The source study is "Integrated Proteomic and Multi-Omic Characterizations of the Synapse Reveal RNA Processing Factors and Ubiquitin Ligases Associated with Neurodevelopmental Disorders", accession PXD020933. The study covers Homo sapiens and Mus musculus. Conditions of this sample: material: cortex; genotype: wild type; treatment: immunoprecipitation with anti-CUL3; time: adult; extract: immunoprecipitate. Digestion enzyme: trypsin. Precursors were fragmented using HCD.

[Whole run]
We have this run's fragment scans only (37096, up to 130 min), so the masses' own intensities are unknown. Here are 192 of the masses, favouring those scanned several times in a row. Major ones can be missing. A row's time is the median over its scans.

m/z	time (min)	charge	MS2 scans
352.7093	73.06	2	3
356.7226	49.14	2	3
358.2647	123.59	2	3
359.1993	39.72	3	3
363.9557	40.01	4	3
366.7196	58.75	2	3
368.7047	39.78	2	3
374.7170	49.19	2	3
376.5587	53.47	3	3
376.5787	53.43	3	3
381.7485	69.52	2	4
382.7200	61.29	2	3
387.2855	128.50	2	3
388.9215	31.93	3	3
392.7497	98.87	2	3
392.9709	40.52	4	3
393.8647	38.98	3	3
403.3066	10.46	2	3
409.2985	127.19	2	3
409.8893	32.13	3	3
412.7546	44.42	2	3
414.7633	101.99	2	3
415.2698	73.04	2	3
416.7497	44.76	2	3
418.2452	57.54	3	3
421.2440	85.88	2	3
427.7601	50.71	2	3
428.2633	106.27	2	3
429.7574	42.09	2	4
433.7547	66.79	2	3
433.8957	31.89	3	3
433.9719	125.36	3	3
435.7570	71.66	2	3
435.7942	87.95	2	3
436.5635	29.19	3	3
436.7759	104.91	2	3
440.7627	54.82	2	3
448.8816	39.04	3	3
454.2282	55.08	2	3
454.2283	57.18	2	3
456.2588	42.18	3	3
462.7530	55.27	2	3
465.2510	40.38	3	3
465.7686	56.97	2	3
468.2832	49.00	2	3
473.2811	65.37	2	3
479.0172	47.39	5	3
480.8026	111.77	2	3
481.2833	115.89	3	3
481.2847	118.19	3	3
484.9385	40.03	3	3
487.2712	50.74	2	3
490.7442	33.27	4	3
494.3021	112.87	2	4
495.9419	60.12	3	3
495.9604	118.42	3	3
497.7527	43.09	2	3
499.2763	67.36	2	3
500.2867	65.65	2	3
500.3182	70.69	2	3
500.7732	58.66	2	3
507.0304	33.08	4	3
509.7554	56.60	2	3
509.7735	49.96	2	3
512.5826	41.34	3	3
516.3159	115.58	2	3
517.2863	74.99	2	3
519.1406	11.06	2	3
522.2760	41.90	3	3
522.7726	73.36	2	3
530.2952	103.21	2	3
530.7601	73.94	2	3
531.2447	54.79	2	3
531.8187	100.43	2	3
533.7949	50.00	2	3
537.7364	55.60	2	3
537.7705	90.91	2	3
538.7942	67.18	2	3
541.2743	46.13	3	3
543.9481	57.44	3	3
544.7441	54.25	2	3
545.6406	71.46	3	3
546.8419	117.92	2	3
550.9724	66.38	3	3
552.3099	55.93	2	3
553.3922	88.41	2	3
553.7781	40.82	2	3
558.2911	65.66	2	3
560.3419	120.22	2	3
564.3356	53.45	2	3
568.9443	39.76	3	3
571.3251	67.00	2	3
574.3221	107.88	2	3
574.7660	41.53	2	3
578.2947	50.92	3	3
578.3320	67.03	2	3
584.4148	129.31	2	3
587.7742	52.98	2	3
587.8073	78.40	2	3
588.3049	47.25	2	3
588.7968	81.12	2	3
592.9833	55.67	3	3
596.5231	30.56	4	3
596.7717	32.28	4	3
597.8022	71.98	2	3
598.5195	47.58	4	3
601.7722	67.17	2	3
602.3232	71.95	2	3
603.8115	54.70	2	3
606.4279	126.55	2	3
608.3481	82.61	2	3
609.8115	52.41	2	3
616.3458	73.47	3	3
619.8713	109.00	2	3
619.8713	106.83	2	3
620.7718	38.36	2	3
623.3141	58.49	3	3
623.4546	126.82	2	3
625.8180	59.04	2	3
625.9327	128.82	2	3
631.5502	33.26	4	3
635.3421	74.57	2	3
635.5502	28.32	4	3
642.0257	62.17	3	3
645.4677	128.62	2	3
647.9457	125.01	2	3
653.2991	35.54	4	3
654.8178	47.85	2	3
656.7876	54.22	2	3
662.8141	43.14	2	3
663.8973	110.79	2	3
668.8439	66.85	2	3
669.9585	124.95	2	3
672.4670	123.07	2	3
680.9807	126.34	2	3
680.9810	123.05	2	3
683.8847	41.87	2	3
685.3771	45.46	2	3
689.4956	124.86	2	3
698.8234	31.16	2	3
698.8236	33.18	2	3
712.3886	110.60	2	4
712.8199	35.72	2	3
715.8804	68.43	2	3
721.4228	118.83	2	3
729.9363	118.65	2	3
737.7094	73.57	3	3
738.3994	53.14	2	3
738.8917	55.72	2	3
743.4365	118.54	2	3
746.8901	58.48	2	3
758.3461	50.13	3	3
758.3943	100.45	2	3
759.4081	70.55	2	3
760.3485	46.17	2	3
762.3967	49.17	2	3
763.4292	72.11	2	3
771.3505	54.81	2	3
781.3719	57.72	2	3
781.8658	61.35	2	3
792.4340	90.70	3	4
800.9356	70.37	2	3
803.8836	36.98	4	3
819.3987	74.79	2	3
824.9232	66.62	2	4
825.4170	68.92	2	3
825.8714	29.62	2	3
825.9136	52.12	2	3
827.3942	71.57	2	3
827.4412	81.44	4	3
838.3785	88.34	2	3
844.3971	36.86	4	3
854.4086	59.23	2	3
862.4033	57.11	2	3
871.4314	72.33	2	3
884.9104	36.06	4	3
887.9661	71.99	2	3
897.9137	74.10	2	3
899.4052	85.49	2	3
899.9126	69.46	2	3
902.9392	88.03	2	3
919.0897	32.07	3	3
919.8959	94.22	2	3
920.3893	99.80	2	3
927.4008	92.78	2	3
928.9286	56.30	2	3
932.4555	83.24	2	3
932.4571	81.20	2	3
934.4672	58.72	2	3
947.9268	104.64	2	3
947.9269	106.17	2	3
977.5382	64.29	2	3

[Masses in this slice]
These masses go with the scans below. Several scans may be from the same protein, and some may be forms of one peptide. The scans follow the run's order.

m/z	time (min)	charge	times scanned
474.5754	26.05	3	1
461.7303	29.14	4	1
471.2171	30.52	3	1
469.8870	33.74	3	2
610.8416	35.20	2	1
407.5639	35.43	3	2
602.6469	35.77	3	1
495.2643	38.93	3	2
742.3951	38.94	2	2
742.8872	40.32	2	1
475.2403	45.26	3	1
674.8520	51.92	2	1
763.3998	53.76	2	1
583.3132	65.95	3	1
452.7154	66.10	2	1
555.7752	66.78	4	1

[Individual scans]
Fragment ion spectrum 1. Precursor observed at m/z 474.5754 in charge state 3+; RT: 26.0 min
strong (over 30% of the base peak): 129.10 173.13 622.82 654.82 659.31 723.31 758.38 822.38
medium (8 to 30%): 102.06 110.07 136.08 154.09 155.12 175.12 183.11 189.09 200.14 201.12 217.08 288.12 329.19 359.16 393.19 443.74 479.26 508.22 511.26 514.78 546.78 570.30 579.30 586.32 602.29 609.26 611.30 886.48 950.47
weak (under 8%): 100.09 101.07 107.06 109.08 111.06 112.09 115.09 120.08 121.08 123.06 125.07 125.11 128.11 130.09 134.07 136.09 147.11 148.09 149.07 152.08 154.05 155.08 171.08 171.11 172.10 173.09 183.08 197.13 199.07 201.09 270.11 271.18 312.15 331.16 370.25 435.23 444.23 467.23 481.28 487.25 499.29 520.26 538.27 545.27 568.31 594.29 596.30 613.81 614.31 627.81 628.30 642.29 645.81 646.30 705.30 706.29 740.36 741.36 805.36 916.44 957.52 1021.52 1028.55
Peptide: LSEAAKVNTDAM[+15.9949]R
Certainty: high, 99%
Runners-up: none found
Source protein: Neurofilament heavy polypeptide (Nefh, P19246)
What each peak is: [(102.06, "E immonium"), (112.09, "R-NH3 immonium"), (173.13, "a2"), (175.12, "y1"), (183.11, "b2-H2O"), (201.12, "b2"), (270.11, "SEA-H2O internal"), (271.18, "AAK internal"), (288.12, "SEA internal"), (312.15, "b3-H2O"), (329.19, "y3-CH4SO"), (359.16, "SEAA internal"), (370.25, "AAKV internal"), (393.19, "y3"), (467.23, "y8-NH3(2+)"), (479.26, "y9-CH4SO(2+)"), (508.22, "y4"), (511.26, "y9(2+)"), (514.78, "y10-CH4SO(2+)"), (538.27, "y10-NH3(2+)"), (545.27, "y5-CH4SO"), (546.78, "y10(2+)"), (579.30, "y11-CH4SO(2+)"), (602.29, "y11-H2O(2+)"), (609.26, "y5"), (611.30, "y11(2+)"), (622.82, "y12-CH4SO(2+)"), (645.81, "y12-H2O(2+)"), (646.30, "y12-NH3(2+)"), (654.82, "y12(2+)"), (659.31, "y6-CH4SO"), (705.30, "y6-H2O"), (723.31, "y6"), (758.38, "y7-CH4SO"), (822.38, "y7"), (886.48, "y8-CH4SO"), (950.47, "y8"), (957.52, "y9-CH4SO"), (1021.52, "y9"), (1028.55, "y10-CH4SO")]

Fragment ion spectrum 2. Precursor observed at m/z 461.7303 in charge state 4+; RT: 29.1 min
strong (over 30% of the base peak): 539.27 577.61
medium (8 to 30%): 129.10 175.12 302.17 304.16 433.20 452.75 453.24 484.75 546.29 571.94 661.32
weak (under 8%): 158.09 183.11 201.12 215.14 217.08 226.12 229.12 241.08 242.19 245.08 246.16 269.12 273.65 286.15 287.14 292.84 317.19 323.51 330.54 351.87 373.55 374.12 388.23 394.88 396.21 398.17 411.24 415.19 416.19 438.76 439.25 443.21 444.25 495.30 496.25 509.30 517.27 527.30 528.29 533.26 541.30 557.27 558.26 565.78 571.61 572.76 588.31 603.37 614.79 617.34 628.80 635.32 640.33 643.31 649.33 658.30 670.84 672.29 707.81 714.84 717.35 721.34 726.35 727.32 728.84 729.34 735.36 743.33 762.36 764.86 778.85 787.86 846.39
Peptide: LDEEARQREEAEAAAR
Certainty: high, 99%
Runners-up: none found
Source protein: Neurofilament heavy polypeptide (Nefh, P19246)
What each peak is: [(158.09, "y1-NH3"), (175.12, "y1"), (201.12, "a2"), (217.08, "DE-CO internal"), (229.12, "b2"), (245.08, "DE internal"), (246.16, "y2"), (286.15, "RE internal"), (317.19, "y3"), (374.12, "DEE internal"), (388.23, "y4"), (415.19, "y8-NH3(2+)"), (443.21, "b11(3+)"), (453.24, "y12(3+)"), (496.25, "y13(3+)"), (517.27, "y5"), (539.27, "y14(3+)"), (557.27, "b15(3+)"), (565.78, "y10(2+)"), (577.61, "y15(3+)"), (588.31, "y6"), (628.80, "b10(2+)"), (635.32, "y11-NH3(2+)"), (670.84, "y12-NH3(2+)"), (717.35, "y7"), (728.84, "b12(2+)"), (735.36, "y13-NH3(2+)"), (846.39, "y8")]
Probably mixed in: LKNKHEAM[+15.9949]ITDLEER, 4+, precursor 461.49. Ions: b2 242.19, y2 304.16, y3 433.20, y4 546.29, y5 661.32, y6 762.36

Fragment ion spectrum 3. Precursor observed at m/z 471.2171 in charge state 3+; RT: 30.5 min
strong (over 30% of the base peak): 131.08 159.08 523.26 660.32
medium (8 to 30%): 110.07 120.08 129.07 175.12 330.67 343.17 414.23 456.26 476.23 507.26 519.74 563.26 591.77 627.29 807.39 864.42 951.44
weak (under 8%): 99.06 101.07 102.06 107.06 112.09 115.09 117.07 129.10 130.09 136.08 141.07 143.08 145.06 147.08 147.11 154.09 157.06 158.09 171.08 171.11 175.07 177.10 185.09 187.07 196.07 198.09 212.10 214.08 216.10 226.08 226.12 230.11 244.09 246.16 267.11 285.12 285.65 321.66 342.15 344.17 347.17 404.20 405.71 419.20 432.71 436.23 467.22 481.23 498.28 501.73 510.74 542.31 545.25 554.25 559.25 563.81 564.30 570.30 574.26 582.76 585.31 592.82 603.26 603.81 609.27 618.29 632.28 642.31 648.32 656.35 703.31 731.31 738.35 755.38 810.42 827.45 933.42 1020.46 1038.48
Peptide: SAAGSSSGFHSW[+3.9949]AR
Certainty: fairly high, 90%
Runners-up: none found
Source protein: Neurofilament heavy polypeptide (Nefh, P19246)
What each peak is: [(101.07, "AG-CO internal"), (110.07, "H immonium"), (112.09, "R-NH3 immonium"), (115.09, "AA-CO internal"), (117.07, "GS-CO internal"), (120.08, "F immonium"), (129.07, "AG internal"), (131.08, "a2"), (141.07, "b2-H2O"), (143.08, "AA internal"), (145.06, "GS internal"), (147.08, "SS-CO internal"), (157.06, "SS-H2O internal"), (158.09, "y1-NH3"), (159.08, "b2"), (175.07, "SS internal"), (175.12, "y1"), (198.09, "AGS-H2O internal"), (212.10, "b3-H2O"), (216.10, "AGS internal"), (230.11, "b3"), (246.16, "y2"), (321.66, "y5-H2O(2+)"), (330.67, "y5(2+)"), (342.15, "GFH internal"), (404.20, "y6(2+)"), (419.20, "y3-NH3"), (432.71, "y7(2+)"), (436.23, "y3"), (467.22, "y8-H2O(2+)"), (476.23, "y8(2+)"), (510.74, "y9-H2O(2+)"), (519.74, "y9(2+)"), (523.26, "y4"), (554.25, "y10-H2O(2+)"), (563.26, "y10(2+)"), (582.76, "y11-H2O(2+)"), (591.77, "y11(2+)"), (618.29, "y12-H2O(2+)"), (627.29, "y12(2+)"), (642.31, "y5-H2O"), (660.32, "y5"), (807.39, "y6"), (864.42, "y7"), (951.44, "y8"), (1020.46, "y9-H2O"), (1038.48, "y9")]

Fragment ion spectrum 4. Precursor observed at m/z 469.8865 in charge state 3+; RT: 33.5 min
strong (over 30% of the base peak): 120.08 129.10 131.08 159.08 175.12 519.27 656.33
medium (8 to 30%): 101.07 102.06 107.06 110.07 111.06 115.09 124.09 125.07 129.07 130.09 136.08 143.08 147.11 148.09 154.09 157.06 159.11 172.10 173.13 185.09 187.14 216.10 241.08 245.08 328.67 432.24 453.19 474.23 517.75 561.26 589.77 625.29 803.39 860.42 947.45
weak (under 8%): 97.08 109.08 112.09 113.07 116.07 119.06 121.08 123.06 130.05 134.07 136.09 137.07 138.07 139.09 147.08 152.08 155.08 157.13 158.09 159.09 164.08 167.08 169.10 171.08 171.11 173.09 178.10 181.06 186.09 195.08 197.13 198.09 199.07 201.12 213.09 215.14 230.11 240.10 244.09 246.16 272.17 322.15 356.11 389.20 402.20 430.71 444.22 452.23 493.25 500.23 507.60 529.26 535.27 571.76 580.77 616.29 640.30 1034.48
Relative to scan 3, the neutral mass is about 3.99 Da lighter. The peaks in common include that scan's b2, b3, y1 and y2. Moved by the same mass, divided by the ion's charge: scan 3's y3 to 432.24, y4 to 519.27, y5 to 656.33, y5(2+) to 328.67, y6 to 803.39.
Peptide: SAAGSSSGFHSWAR
Certainty: high, 99%
Runners-up: none found
Source protein: Neurofilament heavy polypeptide (Nefh, P19246)
What each peak is: [(101.07, "AG-CO internal"), (110.07, "H immonium"), (112.09, "R-NH3 immonium"), (115.09, "AA-CO internal"), (120.08, "F immonium"), (129.07, "AG internal"), (131.08, "a2"), (143.08, "AA internal"), (158.09, "y1-NH3"), (159.08, "b2"), (159.09, "W immonium"), (175.12, "y1"), (198.09, "AGS-H2O internal"), (216.10, "AGS internal"), (230.11, "b3"), (246.16, "y2"), (328.67, "y5(2+)"), (402.20, "y6(2+)"), (430.71, "y7(2+)"), (432.24, "y3"), (474.23, "y8(2+)"), (517.75, "y9(2+)"), (519.27, "y4"), (561.26, "y10(2+)"), (580.77, "y11-H2O(2+)"), (589.77, "y11(2+)"), (616.29, "y12-H2O(2+)"), (625.29, "y12(2+)"), (656.33, "y5"), (803.39, "y6"), (860.42, "y7"), (947.45, "y8"), (1034.48, "y9")]

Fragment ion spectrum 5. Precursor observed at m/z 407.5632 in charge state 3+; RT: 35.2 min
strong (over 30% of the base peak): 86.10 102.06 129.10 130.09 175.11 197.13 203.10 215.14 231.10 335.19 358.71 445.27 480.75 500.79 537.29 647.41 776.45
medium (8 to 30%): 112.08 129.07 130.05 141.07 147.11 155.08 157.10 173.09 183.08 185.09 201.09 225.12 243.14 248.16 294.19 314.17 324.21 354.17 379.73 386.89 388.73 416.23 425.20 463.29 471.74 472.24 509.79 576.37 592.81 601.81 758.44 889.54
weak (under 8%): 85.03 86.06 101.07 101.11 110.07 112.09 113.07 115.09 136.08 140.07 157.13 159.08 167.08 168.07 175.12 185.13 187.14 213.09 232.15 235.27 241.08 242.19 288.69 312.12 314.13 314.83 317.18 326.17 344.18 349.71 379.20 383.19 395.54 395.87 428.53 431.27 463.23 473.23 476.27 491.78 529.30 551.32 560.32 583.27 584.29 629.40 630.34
Peptide: TTELEALKSTK
Certainty: high, 99%
Runners-up: none found
Source protein: Neurofilament heavy polypeptide (Nefh, P19246)
What each peak is: [(86.10, "L/I immonium"), (101.11, "K immonium"), (102.06, "E immonium"), (129.10, "y1-H2O"), (130.09, "y1-NH3"), (147.11, "y1"), (157.13, "AL-CO internal"), (173.09, "EA-CO internal"), (175.11, "a2"), (183.08, "EA-H2O internal"), (185.09, "b2-H2O"), (185.13, "AL internal"), (201.09, "EA internal"), (203.10, "b2"), (213.09, "TE-H2O internal"), (215.14, "EL-CO internal"), (225.12, "EL-H2O internal"), (231.10, "TE internal"), (232.15, "y4(2+)"), (242.19, "LK internal"), (243.14, "EL internal"), (248.16, "y2"), (288.69, "y5(2+)"), (314.13, "b3-H2O"), (314.17, "LEA internal"), (317.18, "y3-H2O"), (324.21, "y6(2+)"), (326.17, "TEL-H2O internal"), (335.19, "y3"), (344.18, "TEL internal"), (379.73, "y7-H2O(2+)"), (388.73, "y7(2+)"), (445.27, "y8(2+)"), (463.29, "y4"), (500.79, "y9-H2O(2+)"), (509.79, "y9(2+)"), (551.32, "y10-H2O(2+)"), (560.32, "y10(2+)"), (576.37, "y5"), (629.40, "y6-H2O"), (647.41, "y6"), (758.44, "y7-H2O"), (776.45, "y7"), (889.54, "y8")]

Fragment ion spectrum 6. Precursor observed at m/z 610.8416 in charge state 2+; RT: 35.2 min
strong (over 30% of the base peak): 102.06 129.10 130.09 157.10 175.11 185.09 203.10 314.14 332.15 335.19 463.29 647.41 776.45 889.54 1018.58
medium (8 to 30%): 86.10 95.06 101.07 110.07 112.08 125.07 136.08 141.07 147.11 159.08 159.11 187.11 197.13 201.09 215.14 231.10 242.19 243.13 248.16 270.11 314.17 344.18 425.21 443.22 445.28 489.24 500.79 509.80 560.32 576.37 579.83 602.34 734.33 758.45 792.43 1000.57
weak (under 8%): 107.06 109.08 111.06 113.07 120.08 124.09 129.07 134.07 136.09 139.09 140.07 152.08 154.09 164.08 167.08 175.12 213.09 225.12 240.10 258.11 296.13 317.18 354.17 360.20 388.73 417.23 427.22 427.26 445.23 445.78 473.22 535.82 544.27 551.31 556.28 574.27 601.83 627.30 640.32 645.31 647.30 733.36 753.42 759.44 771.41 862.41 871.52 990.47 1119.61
The same neutral mass as scan 5, in a different charge state and at about the same time. Shared peaks include scan 5's y4, y5, y6, y7, y7(2+), y8, y9(2+) and y10(2+).
Peptide: TTELEALKSTK
Certainty: high, 99%
Runners-up: none found
Source protein: Neurofilament heavy polypeptide (Nefh, P19246)
What each peak is: [(86.10, "L/I immonium"), (102.06, "E immonium"), (129.10, "y1-H2O"), (130.09, "y1-NH3"), (147.11, "y1"), (175.11, "a2"), (185.09, "b2-H2O"), (201.09, "EA internal"), (203.10, "b2"), (213.09, "TE-H2O internal"), (215.14, "EL-CO internal"), (225.12, "EL-H2O internal"), (231.10, "TE internal"), (242.19, "LK internal"), (243.13, "EL internal"), (248.16, "y2"), (314.14, "b3-H2O"), (314.17, "LEA internal"), (317.18, "y3-H2O"), (332.15, "b3"), (335.19, "y3"), (344.18, "TEL internal"), (388.73, "y7(2+)"), (417.23, "a4"), (427.22, "b4-H2O"), (445.23, "b4"), (445.28, "y4-H2O"), (463.29, "y4"), (500.79, "y9-H2O(2+)"), (509.80, "y9(2+)"), (551.31, "y10-H2O(2+)"), (560.32, "y10(2+)"), (574.27, "b5"), (576.37, "y5"), (627.30, "b6-H2O"), (645.31, "b6"), (647.41, "y6"), (758.45, "y7-H2O"), (776.45, "y7"), (871.52, "y8-H2O"), (889.54, "y8"), (1000.57, "y9-H2O"), (1018.58, "y9")]

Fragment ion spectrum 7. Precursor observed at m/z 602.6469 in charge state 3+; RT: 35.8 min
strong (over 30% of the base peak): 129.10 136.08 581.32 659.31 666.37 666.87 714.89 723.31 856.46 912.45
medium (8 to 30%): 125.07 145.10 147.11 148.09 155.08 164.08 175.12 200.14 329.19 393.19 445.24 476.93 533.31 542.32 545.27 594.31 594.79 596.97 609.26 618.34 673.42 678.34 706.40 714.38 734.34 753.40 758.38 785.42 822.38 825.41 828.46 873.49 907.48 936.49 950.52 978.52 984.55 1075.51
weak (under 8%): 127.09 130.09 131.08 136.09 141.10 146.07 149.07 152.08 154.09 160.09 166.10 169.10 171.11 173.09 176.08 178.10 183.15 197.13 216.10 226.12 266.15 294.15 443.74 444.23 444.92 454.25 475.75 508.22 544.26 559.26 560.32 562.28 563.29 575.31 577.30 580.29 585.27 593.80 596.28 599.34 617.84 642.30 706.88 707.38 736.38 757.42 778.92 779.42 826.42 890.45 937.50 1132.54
Relative to scan 1, this peptide measures about 384.21 Da heavier. Shared peaks include that scan's y1, y3, y4, y6 and y7.
Peptide: LDRLSEAAKVNTDAM[+15.9949]R
Certainty: high, 99%
Runners-up: none found
Source protein: Neurofilament heavy polypeptide (Nefh, P19246)
What each peak is: [(175.12, "y1"), (329.19, "y3-CH4SO"), (393.19, "y3"), (443.74, "y8-CH4SO(2+)"), (475.75, "y8(2+)"), (508.22, "y4"), (533.31, "b10-H2O(2+)"), (542.32, "b10(2+)"), (545.27, "y5-CH4SO"), (581.32, "precursor-CH4SO(3+)"), (596.97, "precursor-NH3(3+)"), (599.34, "b11(2+)"), (659.31, "y6-CH4SO"), (707.38, "b13(2+)"), (714.38, "b6"), (723.31, "y6"), (757.42, "a7"), (758.38, "y7-CH4SO"), (785.42, "b7"), (822.38, "y7"), (828.46, "a8"), (856.46, "b8"), (984.55, "b9"), (1075.51, "y10-NH3")]

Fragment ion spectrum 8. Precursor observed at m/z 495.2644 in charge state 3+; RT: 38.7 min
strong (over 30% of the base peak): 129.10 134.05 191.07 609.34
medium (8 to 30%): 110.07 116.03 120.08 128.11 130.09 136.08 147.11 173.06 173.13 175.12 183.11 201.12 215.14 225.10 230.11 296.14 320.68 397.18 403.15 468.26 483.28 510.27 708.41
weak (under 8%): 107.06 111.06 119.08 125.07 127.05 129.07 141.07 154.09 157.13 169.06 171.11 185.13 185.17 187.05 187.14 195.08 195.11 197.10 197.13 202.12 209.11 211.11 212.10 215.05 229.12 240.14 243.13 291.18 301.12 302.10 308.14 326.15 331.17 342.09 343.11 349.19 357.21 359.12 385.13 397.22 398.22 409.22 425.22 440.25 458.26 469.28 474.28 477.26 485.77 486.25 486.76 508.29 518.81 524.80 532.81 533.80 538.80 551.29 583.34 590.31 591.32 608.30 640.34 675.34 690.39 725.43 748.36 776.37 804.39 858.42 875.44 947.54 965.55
Peptide: VTSHAIVKEVTQGD
Certainty: high, 99%
Runners-up: none found
Source protein: Neurofilament medium polypeptide (Nefm, P08553)
What each peak is: [(110.07, "H immonium"), (116.03, "y1-H2O"), (134.05, "y1"), (157.13, "AI-CO internal"), (173.06, "y2-H2O"), (173.13, "a2"), (183.11, "b2-H2O"), (185.13, "AI internal"), (191.07, "y2"), (197.10, "SH-CO internal"), (201.12, "b2"), (202.12, "TQ-CO internal"), (209.11, "HA internal"), (211.11, "EV-H2O internal"), (212.10, "TQ-H2O internal"), (225.10, "SH internal"), (229.12, "EV internal"), (230.11, "TQ internal"), (296.14, "SHA internal"), (301.12, "y3-H2O"), (302.10, "y3-NH3"), (308.14, "TSH-H2O internal"), (326.15, "TSH internal"), (357.21, "VKE internal"), (397.22, "a4"), (403.15, "y4-NH3"), (409.22, "SHAI internal"), (425.22, "b4"), (458.26, "KEVT internal"), (474.28, "b9-H2O(2+)"), (483.28, "b9(2+)"), (485.77, "y9-H2O(2+)"), (486.25, "y9-NH3(2+)"), (532.81, "b10(2+)"), (583.34, "b11(2+)"), (590.31, "y11-NH3(2+)"), (591.32, "b6-H2O"), (609.34, "b6"), (690.39, "b7-H2O"), (708.41, "b7"), (858.42, "y8-NH3"), (875.44, "y8"), (947.54, "b9-H2O"), (965.55, "b9")]

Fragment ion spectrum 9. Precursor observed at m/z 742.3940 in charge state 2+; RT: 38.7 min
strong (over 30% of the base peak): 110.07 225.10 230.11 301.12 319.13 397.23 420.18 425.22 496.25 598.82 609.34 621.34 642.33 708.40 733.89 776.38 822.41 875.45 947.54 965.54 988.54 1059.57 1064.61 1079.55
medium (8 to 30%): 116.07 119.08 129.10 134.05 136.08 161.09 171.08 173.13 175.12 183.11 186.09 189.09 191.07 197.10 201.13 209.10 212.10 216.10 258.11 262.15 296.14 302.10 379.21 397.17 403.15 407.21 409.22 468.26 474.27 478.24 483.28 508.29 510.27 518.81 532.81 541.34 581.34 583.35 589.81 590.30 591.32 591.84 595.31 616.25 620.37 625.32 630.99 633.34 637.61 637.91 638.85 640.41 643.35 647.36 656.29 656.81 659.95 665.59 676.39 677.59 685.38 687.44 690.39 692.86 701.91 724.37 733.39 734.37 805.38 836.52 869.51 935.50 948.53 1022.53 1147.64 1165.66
Same neutral mass as scan 8, at another charge and at about the same time. Recurring here: scan 8's b6, b7, b9, b9(2+), b10(2+), y1, y2 and y8.
Peptide: VTSHAIVKEVTQGD
Certainty: high, 99%
Runners-up: none found
Source protein: Neurofilament medium polypeptide (Nefm, P08553)
What each peak is: [(110.07, "H immonium"), (134.05, "y1"), (161.09, "TS-CO internal"), (171.08, "TS-H2O internal"), (173.13, "a2"), (183.11, "b2-H2O"), (186.09, "QG internal"), (189.09, "TS internal"), (191.07, "y2"), (197.10, "SH-CO internal"), (201.13, "b2"), (209.10, "HA internal"), (212.10, "TQ-H2O internal"), (225.10, "SH internal"), (230.11, "TQ internal"), (296.14, "SHA internal"), (301.12, "y3-H2O"), (302.10, "y3-NH3"), (319.13, "y3"), (403.15, "y4-NH3"), (407.21, "b4-H2O"), (409.22, "SHAI internal"), (420.18, "y4"), (425.22, "b4"), (468.26, "a5"), (474.27, "b9-H2O(2+)"), (478.24, "b5-H2O"), (483.28, "b9(2+)"), (496.25, "b5"), (532.81, "b10(2+)"), (581.34, "a6"), (589.81, "y11-H2O(2+)"), (590.30, "y11-NH3(2+)"), (591.32, "b6-H2O"), (598.82, "y11(2+)"), (609.34, "b6"), (638.85, "b12-NH3(2+)"), (642.33, "y12(2+)"), (647.36, "b12(2+)"), (690.39, "b7-H2O"), (692.86, "y13(2+)"), (708.40, "b7"), (733.39, "precursor-H2O(2+)"), (733.89, "precursor-NH3(2+)"), (776.38, "y7"), (875.45, "y8"), (947.54, "b9-H2O"), (948.53, "b9-NH3"), (965.54, "b9"), (988.54, "y9"), (1059.57, "y10"), (1064.61, "b10"), (1147.64, "b11-H2O"), (1165.66, "b11")]

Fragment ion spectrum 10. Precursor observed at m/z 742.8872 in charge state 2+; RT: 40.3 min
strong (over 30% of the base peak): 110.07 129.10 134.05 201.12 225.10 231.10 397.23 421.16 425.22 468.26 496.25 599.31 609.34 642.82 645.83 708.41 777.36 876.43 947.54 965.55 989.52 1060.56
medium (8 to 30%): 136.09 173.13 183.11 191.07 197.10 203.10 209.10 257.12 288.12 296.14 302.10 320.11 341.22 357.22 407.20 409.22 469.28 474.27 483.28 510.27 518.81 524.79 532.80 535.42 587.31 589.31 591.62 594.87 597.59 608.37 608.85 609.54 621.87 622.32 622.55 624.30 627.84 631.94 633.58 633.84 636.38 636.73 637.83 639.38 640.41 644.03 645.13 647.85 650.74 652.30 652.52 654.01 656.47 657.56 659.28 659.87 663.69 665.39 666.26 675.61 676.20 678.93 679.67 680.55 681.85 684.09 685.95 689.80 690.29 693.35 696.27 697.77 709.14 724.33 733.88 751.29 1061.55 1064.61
Compared with scan 9, this peptide measures about 0.99 Da heavier. Shared peaks include that scan's b5, b6, b7, b9, b9(2+), b10, y1 and y2. Shifted by that mass: scan 9's y3 to 320.11, y4 to 421.16, y7 to 777.36, y8 to 876.43, y9 to 989.52.
Peptide: VTSHAIVKEVTQ[+0.9840]GD
Certainty: high, 99%
Runners-up: none found
Source protein: Neurofilament medium polypeptide (Nefm, P08553)
What each peak is: [(110.07, "H immonium"), (134.05, "y1"), (173.13, "a2"), (183.11, "b2-H2O"), (191.07, "y2"), (197.10, "SH-CO internal"), (201.12, "b2"), (203.10, "TQ[+0.9840]-CO internal"), (209.10, "HA internal"), (225.10, "SH internal"), (231.10, "TQ[+0.9840] internal"), (288.12, "TQ[+0.9840]G internal"), (296.14, "SHA internal"), (302.10, "y3-H2O"), (320.11, "y3"), (357.22, "VKE internal"), (407.20, "b4-H2O"), (409.22, "SHAI internal"), (421.16, "y4"), (425.22, "b4"), (468.26, "a5"), (474.27, "b9-H2O(2+)"), (483.28, "b9(2+)"), (496.25, "b5"), (599.31, "y11(2+)"), (609.34, "b6"), (642.82, "y12(2+)"), (693.35, "y13(2+)"), (708.41, "b7"), (733.88, "precursor-H2O(2+)"), (777.36, "y7"), (876.43, "y8"), (947.54, "b9-H2O"), (965.55, "b9"), (989.52, "y9"), (1060.56, "y10"), (1064.61, "b10")]

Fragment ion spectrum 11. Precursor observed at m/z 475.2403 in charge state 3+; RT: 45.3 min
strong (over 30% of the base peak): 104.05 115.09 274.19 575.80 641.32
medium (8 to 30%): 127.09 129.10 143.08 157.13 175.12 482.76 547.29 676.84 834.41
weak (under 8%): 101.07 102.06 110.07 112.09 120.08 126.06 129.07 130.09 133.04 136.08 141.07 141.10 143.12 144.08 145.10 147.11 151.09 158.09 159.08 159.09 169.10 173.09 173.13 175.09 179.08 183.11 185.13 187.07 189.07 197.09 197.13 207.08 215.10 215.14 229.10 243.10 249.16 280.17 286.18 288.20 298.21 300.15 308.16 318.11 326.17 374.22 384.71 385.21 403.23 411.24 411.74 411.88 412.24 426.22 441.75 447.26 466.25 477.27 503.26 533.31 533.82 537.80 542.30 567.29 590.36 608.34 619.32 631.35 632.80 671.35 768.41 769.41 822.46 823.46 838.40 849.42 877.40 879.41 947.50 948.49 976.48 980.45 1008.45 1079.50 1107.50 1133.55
Peptide: AAMGELYEREVR
Certainty: high, 99%
Runners-up: none found
Source protein: Neurofilament heavy polypeptide (Nefh, P19246)
What each peak is: [(102.06, "E immonium"), (104.05, "M immonium"), (112.09, "R-NH3 immonium"), (115.09, "a2"), (136.08, "Y immonium"), (143.08, "b2"), (158.09, "y1-NH3"), (159.08, "GE-CO internal"), (175.12, "y1"), (187.07, "GE internal"), (189.07, "MG internal"), (274.19, "y2"), (280.17, "y4(2+)"), (300.15, "GEL internal"), (318.11, "MGE internal"), (403.23, "y3"), (426.22, "y6(2+)"), (482.76, "y7(2+)"), (542.30, "y4-NH3"), (547.29, "y8(2+)"), (567.29, "y9-NH3(2+)"), (575.80, "y9(2+)"), (632.80, "y10-NH3(2+)"), (641.32, "y10(2+)"), (671.35, "y5-NH3"), (676.84, "y11(2+)"), (834.41, "y6-NH3"), (947.50, "y7-NH3"), (1133.55, "y9-NH3")]

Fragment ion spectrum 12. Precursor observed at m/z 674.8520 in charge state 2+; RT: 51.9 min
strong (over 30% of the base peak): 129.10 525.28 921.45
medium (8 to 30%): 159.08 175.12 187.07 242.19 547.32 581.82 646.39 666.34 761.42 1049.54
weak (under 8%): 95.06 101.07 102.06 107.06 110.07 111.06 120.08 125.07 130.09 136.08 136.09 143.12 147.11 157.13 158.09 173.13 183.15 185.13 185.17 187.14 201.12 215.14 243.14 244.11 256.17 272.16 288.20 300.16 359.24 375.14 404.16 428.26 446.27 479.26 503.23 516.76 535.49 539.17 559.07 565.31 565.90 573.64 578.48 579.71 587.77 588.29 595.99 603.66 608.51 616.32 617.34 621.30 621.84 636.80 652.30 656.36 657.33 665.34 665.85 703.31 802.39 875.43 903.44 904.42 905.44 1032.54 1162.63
Peptide: DALKC[+57.0215]DVTSALR
Certainty: high, 99%
Runners-up: none found
Source protein: Neurofilament heavy polypeptide (Nefh, P19246)
What each peak is: [(157.13, "AL-CO internal"), (158.09, "y1-NH3"), (159.08, "a2"), (173.13, "VT-CO internal"), (175.12, "y1"), (185.13, "AL internal"), (187.07, "b2"), (201.12, "VT internal"), (242.19, "LK internal"), (272.16, "a3"), (288.20, "y2"), (300.16, "b3"), (359.24, "y3"), (375.14, "C[+57.0215]DV internal"), (404.16, "KC[+57.0215]D internal"), (428.26, "b4"), (446.27, "y4"), (503.23, "KC[+57.0215]DV internal"), (516.76, "y9-NH3(2+)"), (525.28, "y9(2+)"), (547.32, "y5"), (581.82, "y10(2+)"), (588.29, "b5"), (617.34, "y11(2+)"), (646.39, "y6"), (665.85, "precursor-H2O(2+)"), (666.34, "precursor-NH3(2+)"), (703.31, "b6"), (761.42, "y7"), (904.42, "y8-NH3"), (921.45, "y8"), (1049.54, "y9"), (1162.63, "y10")]

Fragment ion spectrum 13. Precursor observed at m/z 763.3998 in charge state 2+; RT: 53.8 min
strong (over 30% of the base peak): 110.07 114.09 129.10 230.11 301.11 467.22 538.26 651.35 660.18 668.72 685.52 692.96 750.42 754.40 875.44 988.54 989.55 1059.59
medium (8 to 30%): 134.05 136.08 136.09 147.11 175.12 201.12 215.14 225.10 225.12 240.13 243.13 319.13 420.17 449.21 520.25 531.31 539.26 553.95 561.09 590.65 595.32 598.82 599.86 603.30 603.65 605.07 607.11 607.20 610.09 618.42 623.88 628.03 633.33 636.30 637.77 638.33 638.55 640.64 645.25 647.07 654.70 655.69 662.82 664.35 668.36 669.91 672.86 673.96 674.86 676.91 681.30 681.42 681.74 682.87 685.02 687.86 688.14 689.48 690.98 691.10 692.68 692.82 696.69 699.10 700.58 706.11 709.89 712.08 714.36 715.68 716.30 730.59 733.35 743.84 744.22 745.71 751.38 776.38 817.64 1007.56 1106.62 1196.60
Compared with scan 9, this peptide measures about 42.01 Da heavier. Recurring here: that scan's y1, y3, y4, y7, y8, y9, y10 and y11(2+). Shifted by that mass: that scan's b2 to 243.13, b4 to 467.22, b5 to 538.26, b6 to 651.35, b7 to 750.42.
Peptide: [+42.0106]-VTSHAIVKEVTQGD
Certainty: fairly high, 90%
Runners-up: none found
Source protein: Neurofilament medium polypeptide (Nefm, P08553)
What each peak is: [(110.07, "H immonium"), (114.09, "a1"), (134.05, "y1"), (215.14, "a2"), (225.12, "b2-H2O"), (243.13, "b2"), (301.11, "y3-H2O"), (319.13, "y3"), (420.17, "y4"), (449.21, "b4-H2O"), (467.22, "b4"), (520.25, "b5-H2O"), (538.26, "b5"), (598.82, "y11(2+)"), (633.33, "b6-H2O"), (651.35, "b6"), (668.36, "b12(2+)"), (750.42, "b7"), (754.40, "precursor-H2O(2+)"), (776.38, "y7"), (875.44, "y8"), (988.54, "y9"), (989.55, "b9-H2O"), (1007.56, "b9"), (1059.59, "y10"), (1106.62, "b10")]

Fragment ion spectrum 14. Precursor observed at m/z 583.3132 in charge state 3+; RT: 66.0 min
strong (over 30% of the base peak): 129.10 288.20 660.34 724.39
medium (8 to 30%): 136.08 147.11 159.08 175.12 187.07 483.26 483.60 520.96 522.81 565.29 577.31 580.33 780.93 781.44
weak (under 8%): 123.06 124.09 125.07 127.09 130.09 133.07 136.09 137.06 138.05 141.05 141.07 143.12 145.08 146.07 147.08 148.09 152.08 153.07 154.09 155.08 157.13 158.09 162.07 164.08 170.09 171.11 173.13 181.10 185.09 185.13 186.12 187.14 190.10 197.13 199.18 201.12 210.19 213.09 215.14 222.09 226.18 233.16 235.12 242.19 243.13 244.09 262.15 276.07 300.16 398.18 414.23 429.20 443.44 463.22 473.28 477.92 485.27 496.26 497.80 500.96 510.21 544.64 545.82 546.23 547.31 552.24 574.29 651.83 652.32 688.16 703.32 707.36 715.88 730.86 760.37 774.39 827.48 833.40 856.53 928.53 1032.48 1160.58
Peptide: DALKC[+57.0215]DVTSALREIR as its M+1 isotope
Certainty: high, 99%
Runners-up: none found
Source protein: Neurofilament heavy polypeptide (Nefh, P19246)
What each peak is: [(157.13, "AL-CO internal"), (158.09, "y1-NH3"), (159.08, "a2"), (173.13, "VT-CO internal"), (175.12, "y1"), (185.13, "AL internal"), (187.07, "b2"), (201.12, "VT internal"), (215.14, "EI-CO internal"), (242.19, "LK internal"), (243.13, "EI internal"), (276.07, "C[+57.0215]D internal"), (288.20, "y2"), (300.16, "b3"), (473.28, "y8(2+)"), (483.26, "y12(3+)"), (483.60, "y12(3+) iso1"), (520.96, "y13(3+)"), (522.81, "y9(2+)"), (544.64, "y14(3+)"), (577.31, "precursor-NH3(3+)"), (580.33, "y10(2+)"), (651.83, "y11-NH3(2+)"), (660.34, "y11(2+)"), (703.32, "b6"), (715.88, "y12-NH3(2+)"), (724.39, "y12(2+)"), (780.93, "y13(2+)"), (827.48, "y7-NH3"), (928.53, "y8-NH3")]

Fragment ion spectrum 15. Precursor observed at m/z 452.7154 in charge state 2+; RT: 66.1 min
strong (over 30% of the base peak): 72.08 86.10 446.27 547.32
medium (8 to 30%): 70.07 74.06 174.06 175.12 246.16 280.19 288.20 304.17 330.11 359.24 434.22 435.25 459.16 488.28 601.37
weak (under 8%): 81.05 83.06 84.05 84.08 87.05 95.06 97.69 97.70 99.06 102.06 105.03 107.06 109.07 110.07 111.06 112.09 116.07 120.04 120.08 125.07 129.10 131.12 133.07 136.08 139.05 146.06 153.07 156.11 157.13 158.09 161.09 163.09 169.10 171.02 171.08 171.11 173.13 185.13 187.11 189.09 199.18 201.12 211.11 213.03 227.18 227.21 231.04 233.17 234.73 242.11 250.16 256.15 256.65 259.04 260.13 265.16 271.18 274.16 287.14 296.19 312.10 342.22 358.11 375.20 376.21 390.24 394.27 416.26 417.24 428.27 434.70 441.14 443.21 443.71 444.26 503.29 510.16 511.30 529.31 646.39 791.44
Against scan 12, this peptide measures about 444.27 Da lighter. Shared peaks include scan 12's y1, y2, y3, y4, y5 and y6. Moved by the same mass: that scan's b6 to 259.04 (b2 here).
Peptide: C[+39.9949]DVTSALR
Certainty: medium, 75%
Runners-up: something else - very low, 25%
Source protein: Neurofilament heavy polypeptide (Nefh, P19246), if the peptide is right
What each peak is: [(72.08, "V immonium"), (74.06, "T immonium"), (86.10, "L/I immonium"), (112.09, "R-NH3 immonium"), (157.13, "AL-CO internal"), (158.09, "y1-NH3"), (161.09, "TS-CO internal"), (171.08, "TS-H2O internal"), (173.13, "VT-CO internal"), (175.12, "y1"), (185.13, "AL internal"), (189.09, "TS internal"), (201.12, "VT internal"), (231.04, "a2"), (242.11, "TSA-H2O internal"), (259.04, "b2"), (260.13, "TSA internal"), (265.16, "y5-H2O(2+)"), (271.18, "y2-NH3"), (274.16, "y5(2+)"), (288.20, "y2"), (330.11, "a3"), (342.22, "y3-NH3"), (358.11, "b3"), (359.24, "y3"), (428.27, "y4-H2O"), (441.14, "b4-H2O"), (443.71, "precursor-H2O(2+)"), (446.27, "y4"), (459.16, "b4"), (529.31, "y5-H2O"), (547.32, "y5"), (646.39, "y6")]

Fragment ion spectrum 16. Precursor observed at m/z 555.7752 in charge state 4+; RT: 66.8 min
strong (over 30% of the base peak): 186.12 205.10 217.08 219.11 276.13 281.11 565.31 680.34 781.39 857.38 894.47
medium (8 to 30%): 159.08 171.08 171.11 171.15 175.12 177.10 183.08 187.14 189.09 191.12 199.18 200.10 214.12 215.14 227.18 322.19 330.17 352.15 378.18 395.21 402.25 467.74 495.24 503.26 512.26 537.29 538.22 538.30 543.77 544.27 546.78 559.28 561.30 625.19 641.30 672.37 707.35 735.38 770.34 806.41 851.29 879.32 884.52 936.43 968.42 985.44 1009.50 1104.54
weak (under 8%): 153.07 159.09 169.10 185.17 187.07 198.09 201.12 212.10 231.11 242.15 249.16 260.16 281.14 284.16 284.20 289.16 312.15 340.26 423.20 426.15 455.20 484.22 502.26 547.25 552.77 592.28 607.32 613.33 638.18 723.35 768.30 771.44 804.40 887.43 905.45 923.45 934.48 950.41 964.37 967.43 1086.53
Peptide: AQLEGHAVQSTLQSEEW[+3.9949]FR
Certainty: fairly high, 90%
Runners-up: none found
Source protein: Neurofilament heavy polypeptide (Nefh, P19246)
What each peak is: [(159.09, "W immonium"), (175.12, "y1"), (183.08, "b2-NH3"), (200.10, "b2"), (312.15, "y4-H2O(2+)"), (322.19, "y2"), (467.74, "b9(2+)"), (484.22, "y7-H2O(2+)"), (495.24, "y3-NH3"), (502.26, "b10-H2O(2+)"), (512.26, "y3"), (552.77, "b11-H2O(2+)"), (641.30, "y4"), (707.35, "b7"), (770.34, "y5"), (781.39, "b15-H2O(2+)"), (806.41, "b8"), (857.38, "y6"), (934.48, "b9"), (967.43, "y7-H2O"), (968.42, "y7-NH3"), (985.44, "y7"), (1104.54, "b11-H2O")]

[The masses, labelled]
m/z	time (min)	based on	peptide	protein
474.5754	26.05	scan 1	LSEAAKVNTDAM[+15.9949]R	Nefh
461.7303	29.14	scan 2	LDEEARQREEAEAAAR	Nefh
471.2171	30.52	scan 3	SAAGSSSGFHSW[+3.9949]AR	Nefh
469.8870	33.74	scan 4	SAAGSSSGFHSWAR	Nefh
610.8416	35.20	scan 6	TTELEALKSTK	Nefh
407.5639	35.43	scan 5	TTELEALKSTK	Nefh
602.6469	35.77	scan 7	LDRLSEAAKVNTDAM[+15.9949]R	Nefh
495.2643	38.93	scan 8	VTSHAIVKEVTQGD	Nefm
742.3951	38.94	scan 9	VTSHAIVKEVTQGD	Nefm
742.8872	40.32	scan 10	VTSHAIVKEVTQ[+0.9840]GD	Nefm
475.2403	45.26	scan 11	AAMGELYEREVR	Nefh
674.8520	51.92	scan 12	DALKC[+57.0215]DVTSALR	Nefh
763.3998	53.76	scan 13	[+42.0106]-VTSHAIVKEVTQGD	Nefm
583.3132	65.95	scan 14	DALKC[+57.0215]DVTSALREIR as its M+1 isotope	Nefh
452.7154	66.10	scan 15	C[+39.9949]DVTSALR (uncertain)	Nefh, if the peptide is right
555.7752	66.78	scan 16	AQLEGHAVQSTLQSEEW[+3.9949]FR	Nefh

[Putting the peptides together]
- Scans 1, 2, 3, 4, 5, 6, 7, 11, 12, 14 and 16: 9 peptides of Neurofilament heavy polypeptide (Nefh, P19246). These scans cover residues 39-52, 138-149, 183-198, 259-292, 295-310 and 327-337 of its 1090 residues. Scan 15 may belong here too.